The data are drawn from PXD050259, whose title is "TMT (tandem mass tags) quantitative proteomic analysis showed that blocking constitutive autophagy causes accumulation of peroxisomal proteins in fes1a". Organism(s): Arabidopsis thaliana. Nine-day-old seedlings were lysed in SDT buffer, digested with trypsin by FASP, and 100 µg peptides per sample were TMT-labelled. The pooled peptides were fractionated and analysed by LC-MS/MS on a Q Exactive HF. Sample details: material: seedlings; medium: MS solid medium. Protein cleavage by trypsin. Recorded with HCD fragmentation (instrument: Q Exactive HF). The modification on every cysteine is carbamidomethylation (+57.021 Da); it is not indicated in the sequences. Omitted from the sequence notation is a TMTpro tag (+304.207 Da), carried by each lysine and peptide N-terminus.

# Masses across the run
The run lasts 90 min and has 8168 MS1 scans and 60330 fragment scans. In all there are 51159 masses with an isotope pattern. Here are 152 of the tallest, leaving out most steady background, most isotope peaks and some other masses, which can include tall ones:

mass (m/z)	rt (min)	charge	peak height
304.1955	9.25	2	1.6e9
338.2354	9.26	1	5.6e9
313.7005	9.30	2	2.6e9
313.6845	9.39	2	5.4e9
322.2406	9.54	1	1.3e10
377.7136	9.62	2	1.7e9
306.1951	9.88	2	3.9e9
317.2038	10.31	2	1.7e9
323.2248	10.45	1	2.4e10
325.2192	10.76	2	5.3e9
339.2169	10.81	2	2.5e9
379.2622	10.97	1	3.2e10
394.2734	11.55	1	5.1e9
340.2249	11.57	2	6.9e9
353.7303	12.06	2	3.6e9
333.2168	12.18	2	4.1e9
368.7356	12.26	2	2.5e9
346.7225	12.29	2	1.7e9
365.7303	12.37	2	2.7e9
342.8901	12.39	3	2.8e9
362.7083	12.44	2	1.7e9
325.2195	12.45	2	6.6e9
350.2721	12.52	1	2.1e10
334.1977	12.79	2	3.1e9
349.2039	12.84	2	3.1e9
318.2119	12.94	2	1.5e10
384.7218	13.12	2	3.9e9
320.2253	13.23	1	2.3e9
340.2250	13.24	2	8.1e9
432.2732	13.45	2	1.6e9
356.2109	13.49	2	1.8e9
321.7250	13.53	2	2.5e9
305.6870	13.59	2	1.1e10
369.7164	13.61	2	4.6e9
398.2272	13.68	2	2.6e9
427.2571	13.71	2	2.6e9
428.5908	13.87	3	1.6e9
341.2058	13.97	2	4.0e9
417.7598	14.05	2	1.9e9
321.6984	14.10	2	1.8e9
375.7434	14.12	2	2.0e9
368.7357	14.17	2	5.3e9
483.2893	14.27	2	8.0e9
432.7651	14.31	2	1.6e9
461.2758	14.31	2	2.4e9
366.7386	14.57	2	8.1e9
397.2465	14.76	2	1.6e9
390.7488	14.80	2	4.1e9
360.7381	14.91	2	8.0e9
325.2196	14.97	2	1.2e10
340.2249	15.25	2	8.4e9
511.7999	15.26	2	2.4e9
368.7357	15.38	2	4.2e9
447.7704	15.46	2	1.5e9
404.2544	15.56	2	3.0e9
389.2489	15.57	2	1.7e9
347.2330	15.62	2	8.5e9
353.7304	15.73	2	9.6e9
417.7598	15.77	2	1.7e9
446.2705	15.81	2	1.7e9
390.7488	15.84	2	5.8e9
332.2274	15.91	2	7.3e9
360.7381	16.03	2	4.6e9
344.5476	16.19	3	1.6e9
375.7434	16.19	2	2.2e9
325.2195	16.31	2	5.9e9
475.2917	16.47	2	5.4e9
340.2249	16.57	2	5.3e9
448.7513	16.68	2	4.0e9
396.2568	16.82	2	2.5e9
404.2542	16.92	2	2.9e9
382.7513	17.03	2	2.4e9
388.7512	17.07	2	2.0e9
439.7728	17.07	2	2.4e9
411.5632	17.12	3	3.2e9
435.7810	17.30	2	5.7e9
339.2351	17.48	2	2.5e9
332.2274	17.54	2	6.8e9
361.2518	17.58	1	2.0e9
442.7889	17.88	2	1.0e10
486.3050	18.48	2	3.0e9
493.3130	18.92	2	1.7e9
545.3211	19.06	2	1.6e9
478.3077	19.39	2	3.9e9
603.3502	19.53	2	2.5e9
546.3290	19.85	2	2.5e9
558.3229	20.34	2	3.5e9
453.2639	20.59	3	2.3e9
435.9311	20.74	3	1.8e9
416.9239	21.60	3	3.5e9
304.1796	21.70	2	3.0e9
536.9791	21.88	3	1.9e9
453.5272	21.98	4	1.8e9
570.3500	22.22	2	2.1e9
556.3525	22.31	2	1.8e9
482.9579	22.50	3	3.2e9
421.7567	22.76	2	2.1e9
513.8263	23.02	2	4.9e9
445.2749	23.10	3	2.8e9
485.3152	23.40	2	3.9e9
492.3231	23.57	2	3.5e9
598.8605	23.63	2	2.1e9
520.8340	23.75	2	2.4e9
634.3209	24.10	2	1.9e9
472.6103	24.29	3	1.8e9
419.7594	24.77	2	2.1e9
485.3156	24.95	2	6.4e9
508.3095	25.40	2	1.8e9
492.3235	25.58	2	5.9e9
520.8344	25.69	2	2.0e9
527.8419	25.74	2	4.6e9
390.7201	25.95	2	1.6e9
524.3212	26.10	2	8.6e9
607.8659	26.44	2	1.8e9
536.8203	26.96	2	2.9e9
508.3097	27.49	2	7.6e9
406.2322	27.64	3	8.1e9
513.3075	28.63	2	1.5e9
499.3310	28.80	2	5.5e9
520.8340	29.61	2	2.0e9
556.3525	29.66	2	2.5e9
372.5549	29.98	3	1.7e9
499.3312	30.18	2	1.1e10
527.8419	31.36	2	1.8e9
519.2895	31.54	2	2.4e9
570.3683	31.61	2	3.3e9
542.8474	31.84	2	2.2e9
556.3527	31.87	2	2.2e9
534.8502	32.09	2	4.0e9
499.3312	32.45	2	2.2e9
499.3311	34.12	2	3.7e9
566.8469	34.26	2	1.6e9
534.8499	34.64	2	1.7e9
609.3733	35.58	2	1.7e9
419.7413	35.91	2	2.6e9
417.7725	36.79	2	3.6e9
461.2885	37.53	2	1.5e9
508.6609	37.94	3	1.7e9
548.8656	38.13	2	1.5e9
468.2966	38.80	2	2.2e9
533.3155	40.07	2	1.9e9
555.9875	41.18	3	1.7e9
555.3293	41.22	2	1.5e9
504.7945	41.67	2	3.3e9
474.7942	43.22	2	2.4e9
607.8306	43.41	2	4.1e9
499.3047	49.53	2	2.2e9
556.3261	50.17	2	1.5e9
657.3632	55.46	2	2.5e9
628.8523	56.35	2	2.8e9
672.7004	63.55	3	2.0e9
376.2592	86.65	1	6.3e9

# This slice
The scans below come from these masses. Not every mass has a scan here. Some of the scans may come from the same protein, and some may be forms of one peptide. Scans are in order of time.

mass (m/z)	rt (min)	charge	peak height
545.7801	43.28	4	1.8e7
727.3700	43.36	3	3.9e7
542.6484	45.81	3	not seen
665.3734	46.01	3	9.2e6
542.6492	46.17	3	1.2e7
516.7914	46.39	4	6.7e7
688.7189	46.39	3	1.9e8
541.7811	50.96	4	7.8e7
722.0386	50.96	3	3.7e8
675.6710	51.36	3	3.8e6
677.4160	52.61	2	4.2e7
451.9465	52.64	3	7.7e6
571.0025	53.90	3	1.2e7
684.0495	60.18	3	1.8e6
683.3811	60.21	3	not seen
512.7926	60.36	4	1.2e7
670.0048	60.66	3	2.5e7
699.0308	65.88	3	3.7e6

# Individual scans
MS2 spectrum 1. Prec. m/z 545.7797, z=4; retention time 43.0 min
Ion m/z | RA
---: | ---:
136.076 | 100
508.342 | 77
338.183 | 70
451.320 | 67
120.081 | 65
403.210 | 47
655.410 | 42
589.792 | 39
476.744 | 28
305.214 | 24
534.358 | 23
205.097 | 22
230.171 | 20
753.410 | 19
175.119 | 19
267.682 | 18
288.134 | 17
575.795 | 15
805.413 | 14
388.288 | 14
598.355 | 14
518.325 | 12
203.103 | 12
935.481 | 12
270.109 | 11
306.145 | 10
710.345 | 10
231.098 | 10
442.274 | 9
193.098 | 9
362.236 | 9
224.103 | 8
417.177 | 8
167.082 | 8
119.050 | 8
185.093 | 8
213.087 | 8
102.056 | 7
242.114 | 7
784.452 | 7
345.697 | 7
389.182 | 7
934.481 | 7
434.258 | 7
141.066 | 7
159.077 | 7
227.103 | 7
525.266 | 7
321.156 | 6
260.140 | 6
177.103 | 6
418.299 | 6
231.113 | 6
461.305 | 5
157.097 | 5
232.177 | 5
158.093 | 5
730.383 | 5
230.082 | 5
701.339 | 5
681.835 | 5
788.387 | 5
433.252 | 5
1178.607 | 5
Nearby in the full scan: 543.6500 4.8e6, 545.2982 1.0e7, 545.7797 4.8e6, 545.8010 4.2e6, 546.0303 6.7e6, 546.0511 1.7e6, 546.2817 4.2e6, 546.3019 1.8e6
Peaks accounted for:
102.06 → imm(E)
120.08 → imm(F)
136.08 → imm(Y)
224.10 → int(PSG-H2O)
242.11 → int(PSG)
305.21 → intact tag
345.70 → b(3)^2+
403.21 → b(4)^2+
451.32 → y(1)
476.74 → b(5)^2+
525.27 → b(6)^2+
534.36 → y(2)-CH4SO
589.79 → b(7)^2+
598.36 → y(2)
681.84 → b(9)^2+
701.34 → b(10)-H2O^2+
710.35 → b(10)^2+
788.39 → b(4)-NH3
805.41 → b(4)
Top candidate: RNDDFPEPSGYM[Oxidation]K 0.99
Source protein: AT4G23670 protein (At4g23670, Q9SUR0)

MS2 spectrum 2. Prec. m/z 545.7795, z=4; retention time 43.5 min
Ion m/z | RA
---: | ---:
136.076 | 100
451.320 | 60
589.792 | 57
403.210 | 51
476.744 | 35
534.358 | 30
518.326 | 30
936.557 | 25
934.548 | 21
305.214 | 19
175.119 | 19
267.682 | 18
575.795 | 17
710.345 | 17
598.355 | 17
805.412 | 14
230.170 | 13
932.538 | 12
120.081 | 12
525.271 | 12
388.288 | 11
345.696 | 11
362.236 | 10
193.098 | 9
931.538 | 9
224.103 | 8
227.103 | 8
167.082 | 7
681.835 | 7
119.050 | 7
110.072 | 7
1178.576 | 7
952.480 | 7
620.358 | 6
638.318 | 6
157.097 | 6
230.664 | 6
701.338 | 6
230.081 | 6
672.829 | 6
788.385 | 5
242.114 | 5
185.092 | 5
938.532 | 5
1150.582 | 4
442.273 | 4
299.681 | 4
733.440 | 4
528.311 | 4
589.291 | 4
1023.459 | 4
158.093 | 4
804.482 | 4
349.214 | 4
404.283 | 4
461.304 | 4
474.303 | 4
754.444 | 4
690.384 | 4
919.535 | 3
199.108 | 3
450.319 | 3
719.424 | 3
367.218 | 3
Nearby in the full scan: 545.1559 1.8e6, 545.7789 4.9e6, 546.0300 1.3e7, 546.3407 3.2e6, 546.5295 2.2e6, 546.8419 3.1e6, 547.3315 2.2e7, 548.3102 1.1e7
Same precursor as scan 1. Shared peaks include that scan's b(4)^2+, b(5)^2+, b(6)^2+, b(7)^2+, b(9)^2+, b(10)^2+, y(1) and y(2).
Peaks accounted for:
120.08 → imm(F)
136.08 → imm(Y)
157.10 → int(PS-CO)
167.08 → int(PS-H2O)
185.09 → int(PS)
199.11 → int(PE-CO)
224.10 → int(PSG-H2O)
227.10 → int(PE)
242.11 → int(PSG)
267.68 → y(2)-CH4SO^2+
299.68 → y(2)^2+
305.21 → intact tag
345.70 → b(3)^2+
403.21 → b(4)^2+
451.32 → y(1)
476.74 → b(5)^2+
525.27 → b(6)^2+
534.36 → y(2)-CH4SO
589.79 → b(7)^2+
598.36 → y(2)
638.32 → b(8)^2+
672.83 → b(9)-H2O^2+
681.84 → b(9)^2+
690.38 → b(3)
701.34 → b(10)-H2O^2+
710.35 → b(10)^2+
754.44 → y(4)-CH4SO
788.39 → b(4)-NH3
805.41 → b(4)
938.53 → y(6)-CH4SO
952.48 → b(5)
1150.58 → a(7)
1178.58 → b(7)
Top candidate: RNDDFPEPSGYM[Oxidation]K 0.99
Source protein: AT4G23670 protein (At4g23670, Q9SUR0)

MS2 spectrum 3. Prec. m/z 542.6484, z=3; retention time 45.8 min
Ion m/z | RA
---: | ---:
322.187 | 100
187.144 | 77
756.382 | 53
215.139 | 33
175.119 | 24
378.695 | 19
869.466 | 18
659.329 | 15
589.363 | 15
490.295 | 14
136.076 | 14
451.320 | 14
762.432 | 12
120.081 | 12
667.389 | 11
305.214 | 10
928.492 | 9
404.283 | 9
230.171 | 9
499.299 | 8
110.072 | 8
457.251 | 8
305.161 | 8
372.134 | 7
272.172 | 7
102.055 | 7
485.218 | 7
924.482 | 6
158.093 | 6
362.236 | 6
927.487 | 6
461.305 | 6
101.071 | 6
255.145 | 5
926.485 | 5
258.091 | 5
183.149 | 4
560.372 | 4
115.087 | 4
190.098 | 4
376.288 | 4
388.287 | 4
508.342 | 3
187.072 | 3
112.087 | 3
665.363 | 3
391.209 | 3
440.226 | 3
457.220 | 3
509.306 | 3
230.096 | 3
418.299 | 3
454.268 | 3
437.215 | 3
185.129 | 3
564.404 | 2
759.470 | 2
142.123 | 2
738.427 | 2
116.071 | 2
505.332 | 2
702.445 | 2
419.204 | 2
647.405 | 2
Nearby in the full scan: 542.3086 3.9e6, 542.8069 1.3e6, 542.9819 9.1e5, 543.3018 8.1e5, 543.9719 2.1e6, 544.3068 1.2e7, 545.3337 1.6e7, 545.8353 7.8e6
Peaks accounted for:
101.07 → imm(Q)
102.06 → imm(E)
112.09 → imm(R-NH3)
158.09 → y(1)-NH3
175.12 → y(1)
305.21 → intact tag
362.24 → b(1)
440.23 → y(4)-NH3
457.25 → y(4)
490.30 → b(2)
589.36 → b(3)
667.39 → y(6)
702.45 → b(4)
738.43 → y(7)
759.47 → b(5)
924.48 → y(9)
Top candidate: GQVIGEAPLPANR 0.99
Source protein: Late embryogenesis abundant protein LEA-2 subgroup domain-containing protein (Q8LE22)

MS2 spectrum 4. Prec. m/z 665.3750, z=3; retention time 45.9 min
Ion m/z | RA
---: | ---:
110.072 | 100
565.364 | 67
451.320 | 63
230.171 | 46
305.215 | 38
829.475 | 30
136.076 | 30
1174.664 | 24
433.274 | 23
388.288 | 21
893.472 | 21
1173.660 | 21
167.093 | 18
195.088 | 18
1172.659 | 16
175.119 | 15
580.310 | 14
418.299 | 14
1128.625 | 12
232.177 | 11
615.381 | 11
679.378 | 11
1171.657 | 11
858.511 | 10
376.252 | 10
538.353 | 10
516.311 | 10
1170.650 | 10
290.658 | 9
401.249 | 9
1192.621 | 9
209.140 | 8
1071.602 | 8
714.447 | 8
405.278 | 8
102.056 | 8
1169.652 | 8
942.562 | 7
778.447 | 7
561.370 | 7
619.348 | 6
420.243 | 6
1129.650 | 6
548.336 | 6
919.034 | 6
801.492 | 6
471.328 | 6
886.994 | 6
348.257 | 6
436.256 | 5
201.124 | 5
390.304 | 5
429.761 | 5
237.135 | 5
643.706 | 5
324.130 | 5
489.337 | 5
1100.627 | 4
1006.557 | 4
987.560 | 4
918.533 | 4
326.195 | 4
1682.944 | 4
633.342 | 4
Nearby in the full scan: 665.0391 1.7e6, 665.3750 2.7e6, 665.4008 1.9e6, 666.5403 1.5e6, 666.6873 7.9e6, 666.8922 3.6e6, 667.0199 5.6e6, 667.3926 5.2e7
Peaks accounted for:
102.06 → imm(E)
110.07 → imm(H)
167.09 → int(GH-CO)
195.09 → int(GH)
209.14 → int(HV-CO)
237.14 → int(HV)
305.22 → intact tag
324.13 → int(EGH)
401.25 → y(4)^2+
405.28 → a(1)
429.76 → y(5)^2+
433.27 → b(1)
451.32 → y(1)
516.31 → b(2)-CH4SO
548.34 → y(2)-NH3
565.36 → y(2)
580.31 → b(2)
615.38 → b(3)-CH4SO
643.71 → parent-CH4SO^3+
679.38 → b(3)
714.45 → b(4)-CH4SO
778.45 → b(4)
801.49 → y(4)
829.48 → b(5)-CH4SO
858.51 → y(5)
893.47 → b(5)
942.56 → b(6)-CH4SO
987.56 → y(6)
1006.56 → b(6)
1071.60 → b(7)-CH4SO
1128.63 → b(8)-CH4SO
1192.62 → b(8)
Top candidate: QM[Oxidation]VVDIEGHVNK isolated at M+1 0.99
Source protein: AT4G23670 protein (At4g23670, Q9SUR0)

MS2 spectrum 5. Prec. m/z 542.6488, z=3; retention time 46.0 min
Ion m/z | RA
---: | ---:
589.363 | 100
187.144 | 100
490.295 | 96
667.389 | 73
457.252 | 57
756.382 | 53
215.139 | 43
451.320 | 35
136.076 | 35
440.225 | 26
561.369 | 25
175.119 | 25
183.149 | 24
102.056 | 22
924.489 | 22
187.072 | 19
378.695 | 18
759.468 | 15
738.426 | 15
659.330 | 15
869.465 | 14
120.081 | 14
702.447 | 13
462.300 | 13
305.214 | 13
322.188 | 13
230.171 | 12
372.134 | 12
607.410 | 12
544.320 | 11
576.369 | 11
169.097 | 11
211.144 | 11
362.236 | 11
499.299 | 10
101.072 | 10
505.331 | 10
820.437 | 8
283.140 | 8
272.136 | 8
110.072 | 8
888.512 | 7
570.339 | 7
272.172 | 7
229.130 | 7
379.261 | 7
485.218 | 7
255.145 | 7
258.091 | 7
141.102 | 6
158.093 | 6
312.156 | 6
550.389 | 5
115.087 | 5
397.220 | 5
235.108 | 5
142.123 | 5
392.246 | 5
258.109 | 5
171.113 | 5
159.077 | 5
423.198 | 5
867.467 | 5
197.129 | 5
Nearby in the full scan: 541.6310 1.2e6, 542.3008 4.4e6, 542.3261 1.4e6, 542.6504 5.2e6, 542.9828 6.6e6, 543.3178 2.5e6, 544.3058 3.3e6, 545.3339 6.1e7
Same precursor as scan 3 and at about the same time. Shared peaks include scan 3's b(3), b(4), b(5), y(1), y(4), y(6), y(7) and y(9).
Peaks accounted for:
101.07 → imm(Q)
102.06 → imm(E)
141.10 → int(AP-CO)
158.09 → y(1)-NH3
159.08 → int(GE-CO)
169.10 → int(AP)
171.11 → int(IG)
175.12 → y(1)
183.15 → int(PL-CO)
187.07 → int(GE)
211.14 → int(PL)
229.13 → y(4)^2+
258.11 → int(GEA)
272.14 → y(2)-NH3
283.14 → int(PAN)
305.21 → intact tag
362.24 → b(1)
440.23 → y(4)-NH3
457.25 → y(4)
462.30 → a(2)
490.30 → b(2)
561.37 → a(3)
570.34 → y(5)
589.36 → b(3)
667.39 → y(6)
702.45 → b(4)
738.43 → y(7)
759.47 → b(5)
867.47 → y(8)
888.51 → b(6)
924.49 → y(9)
Top candidate: GQVIGEAPLPANR 0.99
Source protein: Late embryogenesis abundant protein LEA-2 subgroup domain-containing protein (Q8LE22)

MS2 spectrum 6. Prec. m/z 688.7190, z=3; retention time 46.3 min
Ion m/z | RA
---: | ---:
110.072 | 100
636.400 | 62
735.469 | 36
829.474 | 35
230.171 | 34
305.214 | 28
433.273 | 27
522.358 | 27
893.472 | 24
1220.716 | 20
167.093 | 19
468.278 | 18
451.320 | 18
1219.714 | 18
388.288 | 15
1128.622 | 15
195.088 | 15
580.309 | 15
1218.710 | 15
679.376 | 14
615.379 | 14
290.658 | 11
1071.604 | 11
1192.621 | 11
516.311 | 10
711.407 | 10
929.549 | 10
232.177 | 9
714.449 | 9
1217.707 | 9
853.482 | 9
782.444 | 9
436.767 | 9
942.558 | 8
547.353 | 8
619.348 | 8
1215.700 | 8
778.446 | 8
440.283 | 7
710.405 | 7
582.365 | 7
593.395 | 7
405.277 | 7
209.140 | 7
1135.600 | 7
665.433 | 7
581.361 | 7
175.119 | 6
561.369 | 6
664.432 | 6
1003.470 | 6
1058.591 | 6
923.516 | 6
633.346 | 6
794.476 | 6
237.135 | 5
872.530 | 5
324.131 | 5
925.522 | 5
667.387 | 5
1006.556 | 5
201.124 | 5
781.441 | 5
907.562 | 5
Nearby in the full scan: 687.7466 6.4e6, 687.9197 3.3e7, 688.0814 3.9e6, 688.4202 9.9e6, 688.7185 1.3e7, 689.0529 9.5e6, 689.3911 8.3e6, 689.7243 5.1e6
Peaks accounted for:
110.07 → imm(H)
167.09 → int(GH-CO)
195.09 → int(GH)
209.14 → int(HV-CO)
237.14 → int(HV)
305.21 → intact tag
324.13 → int(EGH)
405.28 → a(1)
433.27 → b(1)
436.77 → y(5)^2+
516.31 → b(2)-CH4SO
522.36 → y(2)
547.35 → int(NK)
580.31 → b(2)
615.38 → b(3)-CH4SO
636.40 → y(3)
667.39 → parent-CH4SO^3+
679.38 → b(3)
714.45 → b(4)-CH4SO
735.47 → y(4)
778.45 → b(4)
829.47 → b(5)-CH4SO
872.53 → y(5)
893.47 → b(5)
929.55 → y(6)
942.56 → b(6)-CH4SO
1006.56 → b(6)
1058.59 → y(7)
1071.60 → b(7)-CH4SO
1128.62 → b(8)-CH4SO
1135.60 → b(7)
1192.62 → b(8)
Top candidate: QM[Oxidation]VVDIEGHVNKA 0.99
Source protein: AT4G23670 protein (At4g23670, Q9SUR0)
Probable co-eluting peptide: YIEAAAK (2+, m/z 687.42): y(1) 451.32, b(2) 581.36, y(3) 593.40, y(4) 664.43, b(3) 710.41, b(4) 781.44, b(6) 923.52

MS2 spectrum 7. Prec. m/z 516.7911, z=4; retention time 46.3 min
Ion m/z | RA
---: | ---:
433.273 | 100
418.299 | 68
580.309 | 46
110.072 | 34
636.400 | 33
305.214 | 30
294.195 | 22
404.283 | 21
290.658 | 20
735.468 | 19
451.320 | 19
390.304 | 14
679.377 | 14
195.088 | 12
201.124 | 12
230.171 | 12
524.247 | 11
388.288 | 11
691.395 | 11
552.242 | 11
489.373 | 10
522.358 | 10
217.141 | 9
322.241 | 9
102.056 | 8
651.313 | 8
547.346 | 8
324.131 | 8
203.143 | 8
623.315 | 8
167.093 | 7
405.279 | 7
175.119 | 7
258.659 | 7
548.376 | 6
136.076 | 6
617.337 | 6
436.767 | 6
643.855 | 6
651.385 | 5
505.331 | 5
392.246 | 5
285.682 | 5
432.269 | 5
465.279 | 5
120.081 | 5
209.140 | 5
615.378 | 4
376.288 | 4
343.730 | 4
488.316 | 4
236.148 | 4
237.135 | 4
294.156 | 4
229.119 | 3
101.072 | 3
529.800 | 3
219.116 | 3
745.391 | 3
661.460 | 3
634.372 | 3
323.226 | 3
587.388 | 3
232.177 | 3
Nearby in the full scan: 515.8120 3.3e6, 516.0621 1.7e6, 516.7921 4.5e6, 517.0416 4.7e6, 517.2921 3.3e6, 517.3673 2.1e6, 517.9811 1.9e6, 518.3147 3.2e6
The same neutral mass as scan 6, at another charge and at about the same time. Shared peaks include scan 6's b(1), b(2), b(3), y(2), y(3), y(4) and y(5)^2+.
Peaks accounted for:
101.07 → imm(Q)
102.06 → imm(E)
110.07 → imm(H)
294.16 → int(GHV)
305.21 → intact tag
324.13 → int(EGH)
405.28 → a(1)
433.27 → b(1)
436.77 → y(5)^2+
465.28 → y(6)^2+
505.33 → y(2)-NH3
522.36 → y(2)
529.80 → y(7)^2+
580.31 → b(2)
615.38 → b(3)-CH4SO
636.40 → y(3)
643.86 → y(9)^2+
651.39 → a(3)
679.38 → b(3)
735.47 → y(4)
Top candidate: QM[Oxidation]VVDIEGHVNKA 0.99
Source protein: AT4G23670 protein (At4g23670, Q9SUR0)
Probable co-eluting peptide: SLEGLQTNVQR (3+, m/z 516.96): y(1) 175.12, y(5) 617.34, b(3) 634.37, b(4) 691.40, y(6) 745.39

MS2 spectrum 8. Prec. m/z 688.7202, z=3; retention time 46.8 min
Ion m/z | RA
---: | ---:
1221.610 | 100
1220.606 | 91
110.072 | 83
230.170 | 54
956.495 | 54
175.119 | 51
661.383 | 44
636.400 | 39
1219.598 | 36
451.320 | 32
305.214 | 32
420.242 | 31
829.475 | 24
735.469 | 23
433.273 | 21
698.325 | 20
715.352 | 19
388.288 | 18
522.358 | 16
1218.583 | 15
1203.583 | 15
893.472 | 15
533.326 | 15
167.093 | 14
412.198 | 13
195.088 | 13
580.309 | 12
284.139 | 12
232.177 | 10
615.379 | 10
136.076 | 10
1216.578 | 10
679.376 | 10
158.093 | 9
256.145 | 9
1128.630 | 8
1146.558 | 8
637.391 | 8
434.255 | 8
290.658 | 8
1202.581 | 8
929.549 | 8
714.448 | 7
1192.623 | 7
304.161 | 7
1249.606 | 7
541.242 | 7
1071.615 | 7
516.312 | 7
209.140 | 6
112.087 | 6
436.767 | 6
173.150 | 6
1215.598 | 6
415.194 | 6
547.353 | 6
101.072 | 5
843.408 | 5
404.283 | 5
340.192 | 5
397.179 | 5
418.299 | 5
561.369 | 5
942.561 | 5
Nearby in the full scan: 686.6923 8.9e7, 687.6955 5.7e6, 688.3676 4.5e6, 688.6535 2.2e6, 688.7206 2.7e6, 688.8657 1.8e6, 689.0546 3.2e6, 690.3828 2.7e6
The same neutral mass as scan 7, at another charge. The peaks in common include that scan's b(1), b(2), b(3), y(2), y(3), y(4) and y(5)^2+.
Peaks accounted for:
101.07 → imm(Q)
110.07 → imm(H)
305.21 → intact tag
433.27 → b(1)
436.77 → y(5)^2+
516.31 → b(2)-CH4SO
522.36 → y(2)
580.31 → b(2)
615.38 → b(3)-CH4SO
636.40 → y(3)
679.38 → b(3)
714.45 → b(4)-CH4SO
735.47 → y(4)
829.48 → b(5)-CH4SO
893.47 → b(5)
929.55 → y(6)
942.56 → b(6)-CH4SO
1128.63 → b(8)-CH4SO
1192.62 → b(8)
Top candidate: QM[Oxidation]VVDIEGHVNKA 0.99
Source protein: AT4G23670 protein (At4g23670, Q9SUR0)

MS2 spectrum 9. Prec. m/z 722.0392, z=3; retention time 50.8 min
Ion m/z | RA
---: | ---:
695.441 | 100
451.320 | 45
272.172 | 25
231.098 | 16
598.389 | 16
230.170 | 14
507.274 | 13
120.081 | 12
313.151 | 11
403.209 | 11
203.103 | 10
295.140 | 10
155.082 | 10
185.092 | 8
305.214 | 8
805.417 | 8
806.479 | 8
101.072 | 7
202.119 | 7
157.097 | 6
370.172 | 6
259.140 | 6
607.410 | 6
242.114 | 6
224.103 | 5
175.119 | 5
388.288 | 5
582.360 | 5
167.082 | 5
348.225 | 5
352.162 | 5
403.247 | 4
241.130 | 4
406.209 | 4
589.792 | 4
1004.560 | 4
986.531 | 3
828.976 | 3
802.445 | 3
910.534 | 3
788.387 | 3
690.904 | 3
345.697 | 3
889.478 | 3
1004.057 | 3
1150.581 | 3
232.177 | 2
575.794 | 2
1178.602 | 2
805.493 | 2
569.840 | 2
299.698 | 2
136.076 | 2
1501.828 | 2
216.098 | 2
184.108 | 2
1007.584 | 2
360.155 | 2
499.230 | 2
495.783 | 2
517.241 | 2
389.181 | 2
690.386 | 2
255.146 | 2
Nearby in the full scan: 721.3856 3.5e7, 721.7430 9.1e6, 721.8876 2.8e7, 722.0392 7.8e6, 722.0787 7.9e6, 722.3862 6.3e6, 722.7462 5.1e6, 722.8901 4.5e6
Compared with scan 2, this peptide measures about 15.99 Da lighter. Shared peaks include that scan's b(3), b(3)^2+, b(4), b(4)^2+, b(7)^2+ and y(1). Shifted by that mass: scan 2's y(2) to 582.36.
Peaks accounted for:
120.08 → imm(F)
136.08 → imm(Y)
224.10 → int(PSG-H2O)
242.11 → int(PSG)
305.21 → intact tag
345.70 → b(3)^2+
360.16 → int(DFP)
403.21 → b(4)^2+
451.32 → y(1)
582.36 → y(2)
589.79 → b(7)^2+
690.39 → b(3)
788.39 → b(4)-NH3
802.45 → y(4)
805.42 → b(4)
889.48 → y(5)
986.53 → y(6)
Top candidate: RNDDFPEPSGYMK 0.99
Source protein: AT4G23670 protein (At4g23670, Q9SUR0)

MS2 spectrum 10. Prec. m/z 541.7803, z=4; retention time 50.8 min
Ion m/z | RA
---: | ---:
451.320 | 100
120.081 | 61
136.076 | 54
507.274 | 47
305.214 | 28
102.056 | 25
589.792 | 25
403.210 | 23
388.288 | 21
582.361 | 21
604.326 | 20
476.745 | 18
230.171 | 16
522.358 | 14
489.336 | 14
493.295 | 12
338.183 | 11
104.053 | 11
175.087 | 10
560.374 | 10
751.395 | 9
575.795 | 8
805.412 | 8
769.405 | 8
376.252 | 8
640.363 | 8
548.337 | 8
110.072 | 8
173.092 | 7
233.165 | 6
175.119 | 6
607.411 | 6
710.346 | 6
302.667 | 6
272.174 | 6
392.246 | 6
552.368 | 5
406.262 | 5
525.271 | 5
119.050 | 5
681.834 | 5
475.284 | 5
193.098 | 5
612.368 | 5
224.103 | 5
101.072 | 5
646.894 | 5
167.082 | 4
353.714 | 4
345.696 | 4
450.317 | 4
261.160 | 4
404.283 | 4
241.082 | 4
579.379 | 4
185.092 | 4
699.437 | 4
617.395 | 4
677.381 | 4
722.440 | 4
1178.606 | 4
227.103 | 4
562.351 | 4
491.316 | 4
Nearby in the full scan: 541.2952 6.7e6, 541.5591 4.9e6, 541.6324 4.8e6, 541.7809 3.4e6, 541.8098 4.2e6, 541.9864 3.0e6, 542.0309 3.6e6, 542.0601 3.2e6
Same neutral mass as scan 9, in a different charge state and at about the same time. The peaks in common include that scan's b(3)^2+, b(4), b(4)^2+, b(7)^2+, y(1) and y(2).
Peaks accounted for:
102.06 → imm(E)
104.05 → imm(M)
120.08 → imm(F)
136.08 → imm(Y)
167.08 → int(PS-H2O)
185.09 → int(PS)
227.10 → int(PE)
305.21 → intact tag
345.70 → b(3)^2+
403.21 → b(4)^2+
451.32 → y(1)
476.75 → b(5)^2+
525.27 → b(6)^2+
582.36 → y(2)
589.79 → b(7)^2+
681.83 → b(9)^2+
710.35 → b(10)^2+
805.41 → b(4)
Top candidate: RNDDFPEPSGYMK 0.99
Source protein: AT4G23670 protein (At4g23670, Q9SUR0)

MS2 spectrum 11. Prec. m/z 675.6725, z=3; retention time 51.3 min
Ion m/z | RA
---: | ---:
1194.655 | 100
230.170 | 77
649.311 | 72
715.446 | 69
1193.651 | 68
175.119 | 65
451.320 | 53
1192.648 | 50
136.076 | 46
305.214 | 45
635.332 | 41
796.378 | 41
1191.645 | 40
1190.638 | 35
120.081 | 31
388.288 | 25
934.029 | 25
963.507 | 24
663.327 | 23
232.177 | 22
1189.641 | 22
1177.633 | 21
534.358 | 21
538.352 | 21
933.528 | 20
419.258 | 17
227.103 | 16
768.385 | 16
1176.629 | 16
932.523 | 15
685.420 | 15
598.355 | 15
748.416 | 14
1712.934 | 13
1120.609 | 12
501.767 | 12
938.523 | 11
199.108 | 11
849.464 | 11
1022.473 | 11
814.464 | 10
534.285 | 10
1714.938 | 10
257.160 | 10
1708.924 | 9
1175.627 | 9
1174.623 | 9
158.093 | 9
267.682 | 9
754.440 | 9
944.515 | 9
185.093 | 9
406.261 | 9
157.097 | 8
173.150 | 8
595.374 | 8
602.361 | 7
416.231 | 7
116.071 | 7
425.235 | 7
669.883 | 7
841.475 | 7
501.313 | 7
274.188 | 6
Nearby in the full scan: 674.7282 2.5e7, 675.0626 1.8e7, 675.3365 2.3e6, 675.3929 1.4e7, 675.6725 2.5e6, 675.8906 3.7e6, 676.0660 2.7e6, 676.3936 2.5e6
Peaks accounted for:
120.08 → imm(F)
136.08 → imm(Y)
305.21 → intact tag
419.26 → b(1)
451.32 → y(1)
501.77 → y(6)^2+
534.29 → b(2)
534.36 → y(2)-CH4SO
598.36 → y(2)
649.31 → b(3)
754.44 → y(4)-CH4SO
768.39 → a(4)
796.38 → b(4)
841.48 → y(5)-CH4SO
938.52 → y(6)-CH4SO
1022.47 → b(6)
Top candidate: NDDFPEPSGYM[Oxidation]K isolated at M+1 0.99
Source protein: AT4G23670 protein (At4g23670, Q9SUR0)

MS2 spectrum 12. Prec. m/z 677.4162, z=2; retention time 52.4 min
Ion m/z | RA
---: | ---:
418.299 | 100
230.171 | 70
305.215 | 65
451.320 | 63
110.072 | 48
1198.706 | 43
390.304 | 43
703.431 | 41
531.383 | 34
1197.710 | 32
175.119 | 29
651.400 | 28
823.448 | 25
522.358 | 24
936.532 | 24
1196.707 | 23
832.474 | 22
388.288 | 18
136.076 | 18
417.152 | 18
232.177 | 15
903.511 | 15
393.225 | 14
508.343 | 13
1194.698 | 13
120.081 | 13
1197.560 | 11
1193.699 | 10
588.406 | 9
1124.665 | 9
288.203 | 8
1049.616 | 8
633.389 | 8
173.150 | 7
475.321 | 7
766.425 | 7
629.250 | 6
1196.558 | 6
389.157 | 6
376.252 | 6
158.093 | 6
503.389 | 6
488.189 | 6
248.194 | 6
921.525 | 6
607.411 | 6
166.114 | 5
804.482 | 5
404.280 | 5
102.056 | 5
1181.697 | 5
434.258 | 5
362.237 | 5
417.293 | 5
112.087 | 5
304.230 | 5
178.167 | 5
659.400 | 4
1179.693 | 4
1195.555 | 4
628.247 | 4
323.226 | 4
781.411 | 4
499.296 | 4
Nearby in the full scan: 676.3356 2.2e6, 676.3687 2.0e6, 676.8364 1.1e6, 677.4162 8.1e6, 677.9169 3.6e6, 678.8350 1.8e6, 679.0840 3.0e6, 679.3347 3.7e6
Peaks accounted for:
102.06 → imm(E)
305.22 → intact tag
390.30 → a(1)
418.30 → b(1)
451.32 → y(1)
503.39 → a(2)
522.36 → y(2)
531.38 → b(2)
588.41 → b(3)
633.39 → y(3)-H2O
651.40 → y(3)
703.43 → b(4)
766.43 → y(4)
804.48 → a(5)
823.45 → y(5)
832.47 → b(5)
903.51 → b(6)
936.53 → y(6)
Top candidate: LLGDEAK 0.99
Source protein: Probable plastid-lipid-associated protein 12, chloroplastic (PAP12, Q8LAP6)

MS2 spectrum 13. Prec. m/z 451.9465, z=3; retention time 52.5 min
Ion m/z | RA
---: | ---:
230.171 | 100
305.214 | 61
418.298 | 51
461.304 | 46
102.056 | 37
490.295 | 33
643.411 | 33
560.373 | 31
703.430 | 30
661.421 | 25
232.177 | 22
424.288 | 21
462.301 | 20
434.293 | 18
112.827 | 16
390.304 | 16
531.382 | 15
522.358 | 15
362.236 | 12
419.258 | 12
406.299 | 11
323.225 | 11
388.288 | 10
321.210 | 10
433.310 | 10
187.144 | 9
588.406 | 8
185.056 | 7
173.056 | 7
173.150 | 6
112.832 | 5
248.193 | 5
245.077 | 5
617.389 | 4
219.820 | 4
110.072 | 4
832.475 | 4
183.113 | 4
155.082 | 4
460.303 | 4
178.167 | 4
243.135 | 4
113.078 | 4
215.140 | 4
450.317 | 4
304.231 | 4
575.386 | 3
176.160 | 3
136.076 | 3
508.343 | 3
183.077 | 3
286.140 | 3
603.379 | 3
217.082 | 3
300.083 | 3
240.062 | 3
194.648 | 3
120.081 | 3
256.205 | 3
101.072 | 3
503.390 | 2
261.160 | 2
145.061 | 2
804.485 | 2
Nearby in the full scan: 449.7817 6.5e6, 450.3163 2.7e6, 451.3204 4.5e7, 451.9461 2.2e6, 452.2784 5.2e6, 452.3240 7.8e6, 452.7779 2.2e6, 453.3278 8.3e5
Same neutral mass as scan 12, at another charge and at about the same time. The peaks in common include that scan's b(1), b(2), b(3), b(4), b(5) and y(2).
Peaks accounted for:
102.06 → imm(E)
305.21 → intact tag
390.30 → a(1)
418.30 → b(1)
433.31 → y(1)-H2O
434.29 → y(1)-NH3
503.39 → a(2)
522.36 → y(2)
531.38 → b(2)
588.41 → b(3)
703.43 → b(4)
832.48 → b(5)
Top candidate: LLGDEAK 0.90
Source protein: Probable plastid-lipid-associated protein 12, chloroplastic (PAP12, Q8LAP6)

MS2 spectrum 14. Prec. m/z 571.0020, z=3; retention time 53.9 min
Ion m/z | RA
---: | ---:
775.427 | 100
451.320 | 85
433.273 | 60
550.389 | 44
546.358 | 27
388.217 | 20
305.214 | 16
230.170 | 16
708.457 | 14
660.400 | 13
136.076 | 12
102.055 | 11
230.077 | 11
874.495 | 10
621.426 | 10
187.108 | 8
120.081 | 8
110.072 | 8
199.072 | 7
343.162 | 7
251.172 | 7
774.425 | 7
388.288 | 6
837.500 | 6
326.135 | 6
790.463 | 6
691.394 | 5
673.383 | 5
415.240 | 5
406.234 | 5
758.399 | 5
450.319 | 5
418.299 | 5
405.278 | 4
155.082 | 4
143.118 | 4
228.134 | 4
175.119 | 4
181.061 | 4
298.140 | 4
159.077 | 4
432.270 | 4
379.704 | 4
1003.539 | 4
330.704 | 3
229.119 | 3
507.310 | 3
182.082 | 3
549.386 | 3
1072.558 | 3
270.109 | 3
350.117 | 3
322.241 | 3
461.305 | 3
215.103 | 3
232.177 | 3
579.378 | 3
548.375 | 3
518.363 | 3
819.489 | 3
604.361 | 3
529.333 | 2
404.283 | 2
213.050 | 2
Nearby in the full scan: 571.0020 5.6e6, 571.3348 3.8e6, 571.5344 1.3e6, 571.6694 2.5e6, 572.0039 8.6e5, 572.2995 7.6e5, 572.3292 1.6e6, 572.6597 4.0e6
Peaks accounted for:
102.06 → imm(E)
159.08 → int(SA)
187.11 → int(DV-CO)
215.10 → int(DV)
228.13 → int(LN)
229.12 → int(VE)
230.08 → int(ND)
305.21 → intact tag
343.16 → int(LND)
405.28 → a(1)
433.27 → b(1)
451.32 → y(1)
518.36 → a(2)
529.33 → b(2)-NH3
546.36 → b(2)
550.39 → y(2)
621.43 → y(3)
660.40 → b(3)
708.46 → y(4)
758.40 → b(4)-NH3
775.43 → b(4)
819.49 → y(5)-H2O
837.50 → y(5)
874.50 → b(5)
1003.54 → b(6)
1072.56 → b(7)-H2O
Top candidate: QLNDVESAVK 0.99
Source protein: Probable plastid-lipid-associated protein 12, chloroplastic (PAP12, Q8LAP6)

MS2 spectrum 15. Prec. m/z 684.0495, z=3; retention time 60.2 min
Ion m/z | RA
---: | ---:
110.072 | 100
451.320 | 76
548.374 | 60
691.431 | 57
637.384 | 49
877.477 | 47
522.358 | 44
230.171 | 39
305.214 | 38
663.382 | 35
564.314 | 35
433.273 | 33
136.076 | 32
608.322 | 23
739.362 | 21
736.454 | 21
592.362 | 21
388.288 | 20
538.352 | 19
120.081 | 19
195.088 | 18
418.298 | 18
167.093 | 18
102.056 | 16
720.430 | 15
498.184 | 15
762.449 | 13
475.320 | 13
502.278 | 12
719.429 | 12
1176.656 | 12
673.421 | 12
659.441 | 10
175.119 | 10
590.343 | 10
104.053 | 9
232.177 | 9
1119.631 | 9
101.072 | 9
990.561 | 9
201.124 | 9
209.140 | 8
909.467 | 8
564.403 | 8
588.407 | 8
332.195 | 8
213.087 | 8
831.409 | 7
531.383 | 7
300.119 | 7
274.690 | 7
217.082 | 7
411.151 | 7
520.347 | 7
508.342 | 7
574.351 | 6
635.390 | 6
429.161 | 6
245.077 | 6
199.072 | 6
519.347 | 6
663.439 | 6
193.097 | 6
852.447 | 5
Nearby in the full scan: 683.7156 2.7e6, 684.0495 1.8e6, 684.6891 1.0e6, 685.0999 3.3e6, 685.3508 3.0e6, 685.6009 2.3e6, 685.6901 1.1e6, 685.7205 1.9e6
Peaks accounted for:
101.07 → imm(Q)
102.06 → imm(E)
104.05 → imm(M)
110.07 → imm(H)
305.21 → intact tag
433.27 → b(1)
522.36 → y(2)
564.31 → b(2)
635.39 → a(3)
637.38 → y(3)
663.38 → b(3)
719.43 → y(4)-NH3
720.43 → y(4)-NH3 M+1
736.45 → y(4)
762.45 → b(4)
877.48 → b(5)
990.56 → b(6)
Top candidate: QMVVDIEGHVN[Deamidated]KA isolated at M+1 0.90
Source protein: AT4G23670 protein (At4g23670, Q9SUR0)

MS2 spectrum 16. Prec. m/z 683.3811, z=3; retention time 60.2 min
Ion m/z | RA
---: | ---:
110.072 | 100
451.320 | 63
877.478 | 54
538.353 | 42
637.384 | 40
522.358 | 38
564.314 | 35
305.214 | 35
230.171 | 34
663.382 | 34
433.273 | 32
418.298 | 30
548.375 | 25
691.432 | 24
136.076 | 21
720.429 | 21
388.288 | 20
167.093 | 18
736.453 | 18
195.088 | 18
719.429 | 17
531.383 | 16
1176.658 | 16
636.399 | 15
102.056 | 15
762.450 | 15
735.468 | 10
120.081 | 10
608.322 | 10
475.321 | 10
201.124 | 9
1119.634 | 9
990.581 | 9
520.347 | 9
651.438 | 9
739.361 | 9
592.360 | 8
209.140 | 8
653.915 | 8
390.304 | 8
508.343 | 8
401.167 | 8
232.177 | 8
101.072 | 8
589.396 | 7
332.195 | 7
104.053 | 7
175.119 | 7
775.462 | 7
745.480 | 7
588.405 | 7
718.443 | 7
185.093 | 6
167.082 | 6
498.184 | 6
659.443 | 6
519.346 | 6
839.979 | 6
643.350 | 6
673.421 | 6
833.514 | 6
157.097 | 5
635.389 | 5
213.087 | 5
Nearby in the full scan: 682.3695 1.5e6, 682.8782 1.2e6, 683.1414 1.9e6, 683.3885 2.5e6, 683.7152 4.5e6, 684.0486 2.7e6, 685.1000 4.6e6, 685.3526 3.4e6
Against scan 6, this peptide measures about 16.01 Da lighter. The peaks in common include scan 6's b(1), y(2), y(3) and y(4). Moved by the same mass: that scan's b(4) to 762.45, b(5) to 877.48.
Peaks accounted for:
101.07 → imm(Q)
102.06 → imm(E)
104.05 → imm(M)
110.07 → imm(H)
305.21 → intact tag
433.27 → b(1)
522.36 → y(2)
564.31 → b(2)
635.39 → a(3)
636.40 → y(3)
663.38 → b(3)
718.44 → y(4)-NH3
735.47 → y(4)
762.45 → b(4)
877.48 → b(5)
Top candidate: QMVVDIEGHVNKA 0.90
Source protein: AT4G23670 protein (At4g23670, Q9SUR0)

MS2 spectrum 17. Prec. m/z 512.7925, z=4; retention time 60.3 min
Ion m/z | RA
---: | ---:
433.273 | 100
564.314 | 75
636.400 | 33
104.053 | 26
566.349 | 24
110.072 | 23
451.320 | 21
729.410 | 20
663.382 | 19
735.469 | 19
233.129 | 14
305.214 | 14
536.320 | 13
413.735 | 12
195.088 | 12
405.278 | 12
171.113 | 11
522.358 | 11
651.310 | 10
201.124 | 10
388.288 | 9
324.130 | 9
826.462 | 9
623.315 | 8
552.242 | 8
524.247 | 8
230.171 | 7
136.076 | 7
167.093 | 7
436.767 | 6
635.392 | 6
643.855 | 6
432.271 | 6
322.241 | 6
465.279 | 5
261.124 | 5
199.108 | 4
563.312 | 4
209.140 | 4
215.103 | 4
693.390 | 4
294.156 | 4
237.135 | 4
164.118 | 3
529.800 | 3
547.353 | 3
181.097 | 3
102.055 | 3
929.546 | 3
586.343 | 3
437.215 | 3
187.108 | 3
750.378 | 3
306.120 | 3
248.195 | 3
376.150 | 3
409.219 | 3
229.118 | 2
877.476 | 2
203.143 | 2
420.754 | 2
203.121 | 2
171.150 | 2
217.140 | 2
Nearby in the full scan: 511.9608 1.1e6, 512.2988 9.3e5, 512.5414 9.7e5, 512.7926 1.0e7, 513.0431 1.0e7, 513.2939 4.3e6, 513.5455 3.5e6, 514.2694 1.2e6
The same neutral mass as scan 16, in a different charge state and at about the same time. Shared peaks include that scan's b(1), b(2), b(3), b(5), y(2), y(3) and y(4).
Peaks accounted for:
102.06 → imm(E)
104.05 → imm(M)
110.07 → imm(H)
167.09 → int(GH-CO)
187.11 → int(VD-CO)
195.09 → int(GH)
201.12 → int(DI-CO)
209.14 → int(HV-CO)
215.10 → int(VD)
229.12 → int(DI)
237.14 → int(HV)
294.16 → int(GHV)
305.21 → intact tag
306.12 → int(EGH-H2O)
324.13 → int(EGH)
405.28 → a(1)
433.27 → b(1)
436.77 → y(5)^2+
437.22 → int(IEGH)
465.28 → y(6)^2+
522.36 → y(2)
529.80 → y(7)^2+
536.32 → a(2)
547.35 → int(NK)
564.31 → b(2)
586.34 → y(8)^2+
635.39 → a(3)
636.40 → y(3)
643.86 → y(9)^2+
663.38 → b(3)
693.39 → y(10)^2+
735.47 → y(4)
877.48 → b(5)
929.55 → y(6)
Top candidate: QMVVDIEGHVNKA 0.99
Source protein: AT4G23670 protein (At4g23670, Q9SUR0)

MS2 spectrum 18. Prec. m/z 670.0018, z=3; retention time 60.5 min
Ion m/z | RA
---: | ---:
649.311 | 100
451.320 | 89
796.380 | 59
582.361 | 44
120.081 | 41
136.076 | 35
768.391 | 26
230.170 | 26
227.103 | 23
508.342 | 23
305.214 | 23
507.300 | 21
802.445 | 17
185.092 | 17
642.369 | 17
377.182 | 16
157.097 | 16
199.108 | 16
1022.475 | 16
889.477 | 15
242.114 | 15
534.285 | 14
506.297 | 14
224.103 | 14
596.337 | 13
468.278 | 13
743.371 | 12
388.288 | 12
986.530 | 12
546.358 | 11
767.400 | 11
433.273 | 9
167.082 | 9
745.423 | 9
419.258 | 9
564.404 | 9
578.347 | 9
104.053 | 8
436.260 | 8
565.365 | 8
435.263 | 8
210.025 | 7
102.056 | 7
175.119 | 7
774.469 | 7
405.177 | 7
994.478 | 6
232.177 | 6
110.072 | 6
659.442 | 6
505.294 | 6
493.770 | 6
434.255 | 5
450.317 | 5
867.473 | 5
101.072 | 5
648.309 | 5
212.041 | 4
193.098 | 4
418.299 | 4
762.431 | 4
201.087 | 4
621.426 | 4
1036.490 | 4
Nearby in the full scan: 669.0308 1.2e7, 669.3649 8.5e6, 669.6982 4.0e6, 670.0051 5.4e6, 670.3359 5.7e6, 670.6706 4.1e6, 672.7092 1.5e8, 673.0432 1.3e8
Compared with scan 10, this peptide measures about 156.11 Da lighter. Recurring here: scan 10's y(1) and y(2). Moved by the same mass: that scan's b(4) to 649.31 (b(3) here).
Peaks accounted for:
102.06 → imm(E)
104.05 → imm(M)
120.08 → imm(F)
136.08 → imm(Y)
157.10 → int(PS-CO)
167.08 → int(PS-H2O)
185.09 → int(PS)
199.11 → int(PE-CO)
224.10 → int(PSG-H2O)
227.10 → int(PE)
242.11 → int(PSG)
305.21 → intact tag
405.18 → int(PSGY)
419.26 → b(1)
451.32 → y(1)
493.77 → y(6)^2+
534.29 → b(2)
582.36 → y(2)
649.31 → b(3)
745.42 → y(3)
796.38 → b(4)
802.45 → y(4)
889.48 → y(5)
986.53 → y(6)
994.48 → a(6)
1022.48 → b(6)
Top candidate: NDDFPEPSGYMK 0.99
Source protein: AT4G23670 protein (At4g23670, Q9SUR0)

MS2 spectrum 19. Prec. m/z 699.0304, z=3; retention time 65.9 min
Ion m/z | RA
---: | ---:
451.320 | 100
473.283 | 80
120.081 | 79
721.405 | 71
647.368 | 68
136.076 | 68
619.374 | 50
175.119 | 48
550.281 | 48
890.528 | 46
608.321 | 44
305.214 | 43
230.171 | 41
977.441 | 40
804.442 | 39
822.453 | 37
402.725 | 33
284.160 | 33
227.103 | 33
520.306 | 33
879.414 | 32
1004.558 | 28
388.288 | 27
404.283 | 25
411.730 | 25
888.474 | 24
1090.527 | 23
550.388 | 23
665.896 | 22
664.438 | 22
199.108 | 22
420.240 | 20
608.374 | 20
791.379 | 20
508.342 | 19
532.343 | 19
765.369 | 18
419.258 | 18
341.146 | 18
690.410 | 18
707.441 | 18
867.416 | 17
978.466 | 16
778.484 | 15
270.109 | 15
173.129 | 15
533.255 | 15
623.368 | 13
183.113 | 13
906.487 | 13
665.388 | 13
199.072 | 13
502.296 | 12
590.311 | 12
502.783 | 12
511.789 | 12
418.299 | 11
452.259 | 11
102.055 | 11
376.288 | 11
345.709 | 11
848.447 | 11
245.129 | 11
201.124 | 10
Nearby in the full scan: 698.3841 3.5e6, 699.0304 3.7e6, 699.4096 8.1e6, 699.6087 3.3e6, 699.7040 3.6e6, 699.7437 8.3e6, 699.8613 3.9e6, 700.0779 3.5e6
Peaks accounted for:
102.06 → imm(E)
175.12 → y(1)
305.21 → intact tag
502.30 → b(3)-H2O
520.31 → b(3)
619.37 → b(4)
690.41 → b(5)
791.38 → y(7)
888.47 → b(7)-H2O
906.49 → b(7)
977.44 → y(9)
1090.53 → y(10)
Top candidate: GASVADTVIGEGNTSAWR 0.99
Source protein: Protein transport protein SEC23 E (SEC23E, Q9LUG1)

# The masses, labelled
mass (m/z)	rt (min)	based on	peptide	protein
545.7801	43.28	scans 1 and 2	RNDDFPEPSGYM[Oxidation]K	AT4G23670 protein (Q9SUR0)
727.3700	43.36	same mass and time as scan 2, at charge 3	RNDDFPEPSGYM[Oxidation]K	AT4G23670 protein (Q9SUR0)
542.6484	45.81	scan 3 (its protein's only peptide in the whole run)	GQVIGEAPLPANR	Late embryogenesis abundant protein LEA-2 subgroup domain-containing protein (Q8LE22) (rests on one peptide)
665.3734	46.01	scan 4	QM[Oxidation]VVDIEGHVNK isolated at M+1	AT4G23670 protein (Q9SUR0)
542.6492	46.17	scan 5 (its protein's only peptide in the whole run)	GQVIGEAPLPANR	Late embryogenesis abundant protein LEA-2 subgroup domain-containing protein (Q8LE22) (rests on one peptide)
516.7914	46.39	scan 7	QM[Oxidation]VVDIEGHVNKA	AT4G23670 protein (Q9SUR0)
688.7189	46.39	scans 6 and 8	QM[Oxidation]VVDIEGHVNKA	AT4G23670 protein (Q9SUR0)
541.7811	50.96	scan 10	RNDDFPEPSGYMK	AT4G23670 protein (Q9SUR0)
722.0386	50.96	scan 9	RNDDFPEPSGYMK	AT4G23670 protein (Q9SUR0)
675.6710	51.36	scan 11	NDDFPEPSGYM[Oxidation]K isolated at M+1	AT4G23670 protein (Q9SUR0)
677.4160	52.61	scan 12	LLGDEAK	PAP12
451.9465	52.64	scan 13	LLGDEAK	PAP12
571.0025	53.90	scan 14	QLNDVESAVK	PAP12
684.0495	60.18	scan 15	QMVVDIEGHVN[Deamidated]KA isolated at M+1	AT4G23670 protein (Q9SUR0)
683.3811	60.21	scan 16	QMVVDIEGHVNKA	AT4G23670 protein (Q9SUR0)
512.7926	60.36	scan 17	QMVVDIEGHVNKA	AT4G23670 protein (Q9SUR0)
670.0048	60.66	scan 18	NDDFPEPSGYMK	AT4G23670 protein (Q9SUR0)
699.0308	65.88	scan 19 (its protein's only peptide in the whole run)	GASVADTVIGEGNTSAWR	SEC23E (rests on one peptide)

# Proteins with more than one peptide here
- Scans 1, 2, 4, 6, 7, 8, 9, 10, 11, 15, 16, 17 and 18: 4 peptides of AT4G23670 protein (At4g23670, Q9SUR0). These scans cover residues 123-135 and 139-151 of its 151 residues.
- Scans 12, 13 and 14: 2 peptides of Probable plastid-lipid-associated protein 12, chloroplastic (PAP12, Q8LAP6). These scans cover residues 96-105 and 219-225 of its 409 residues.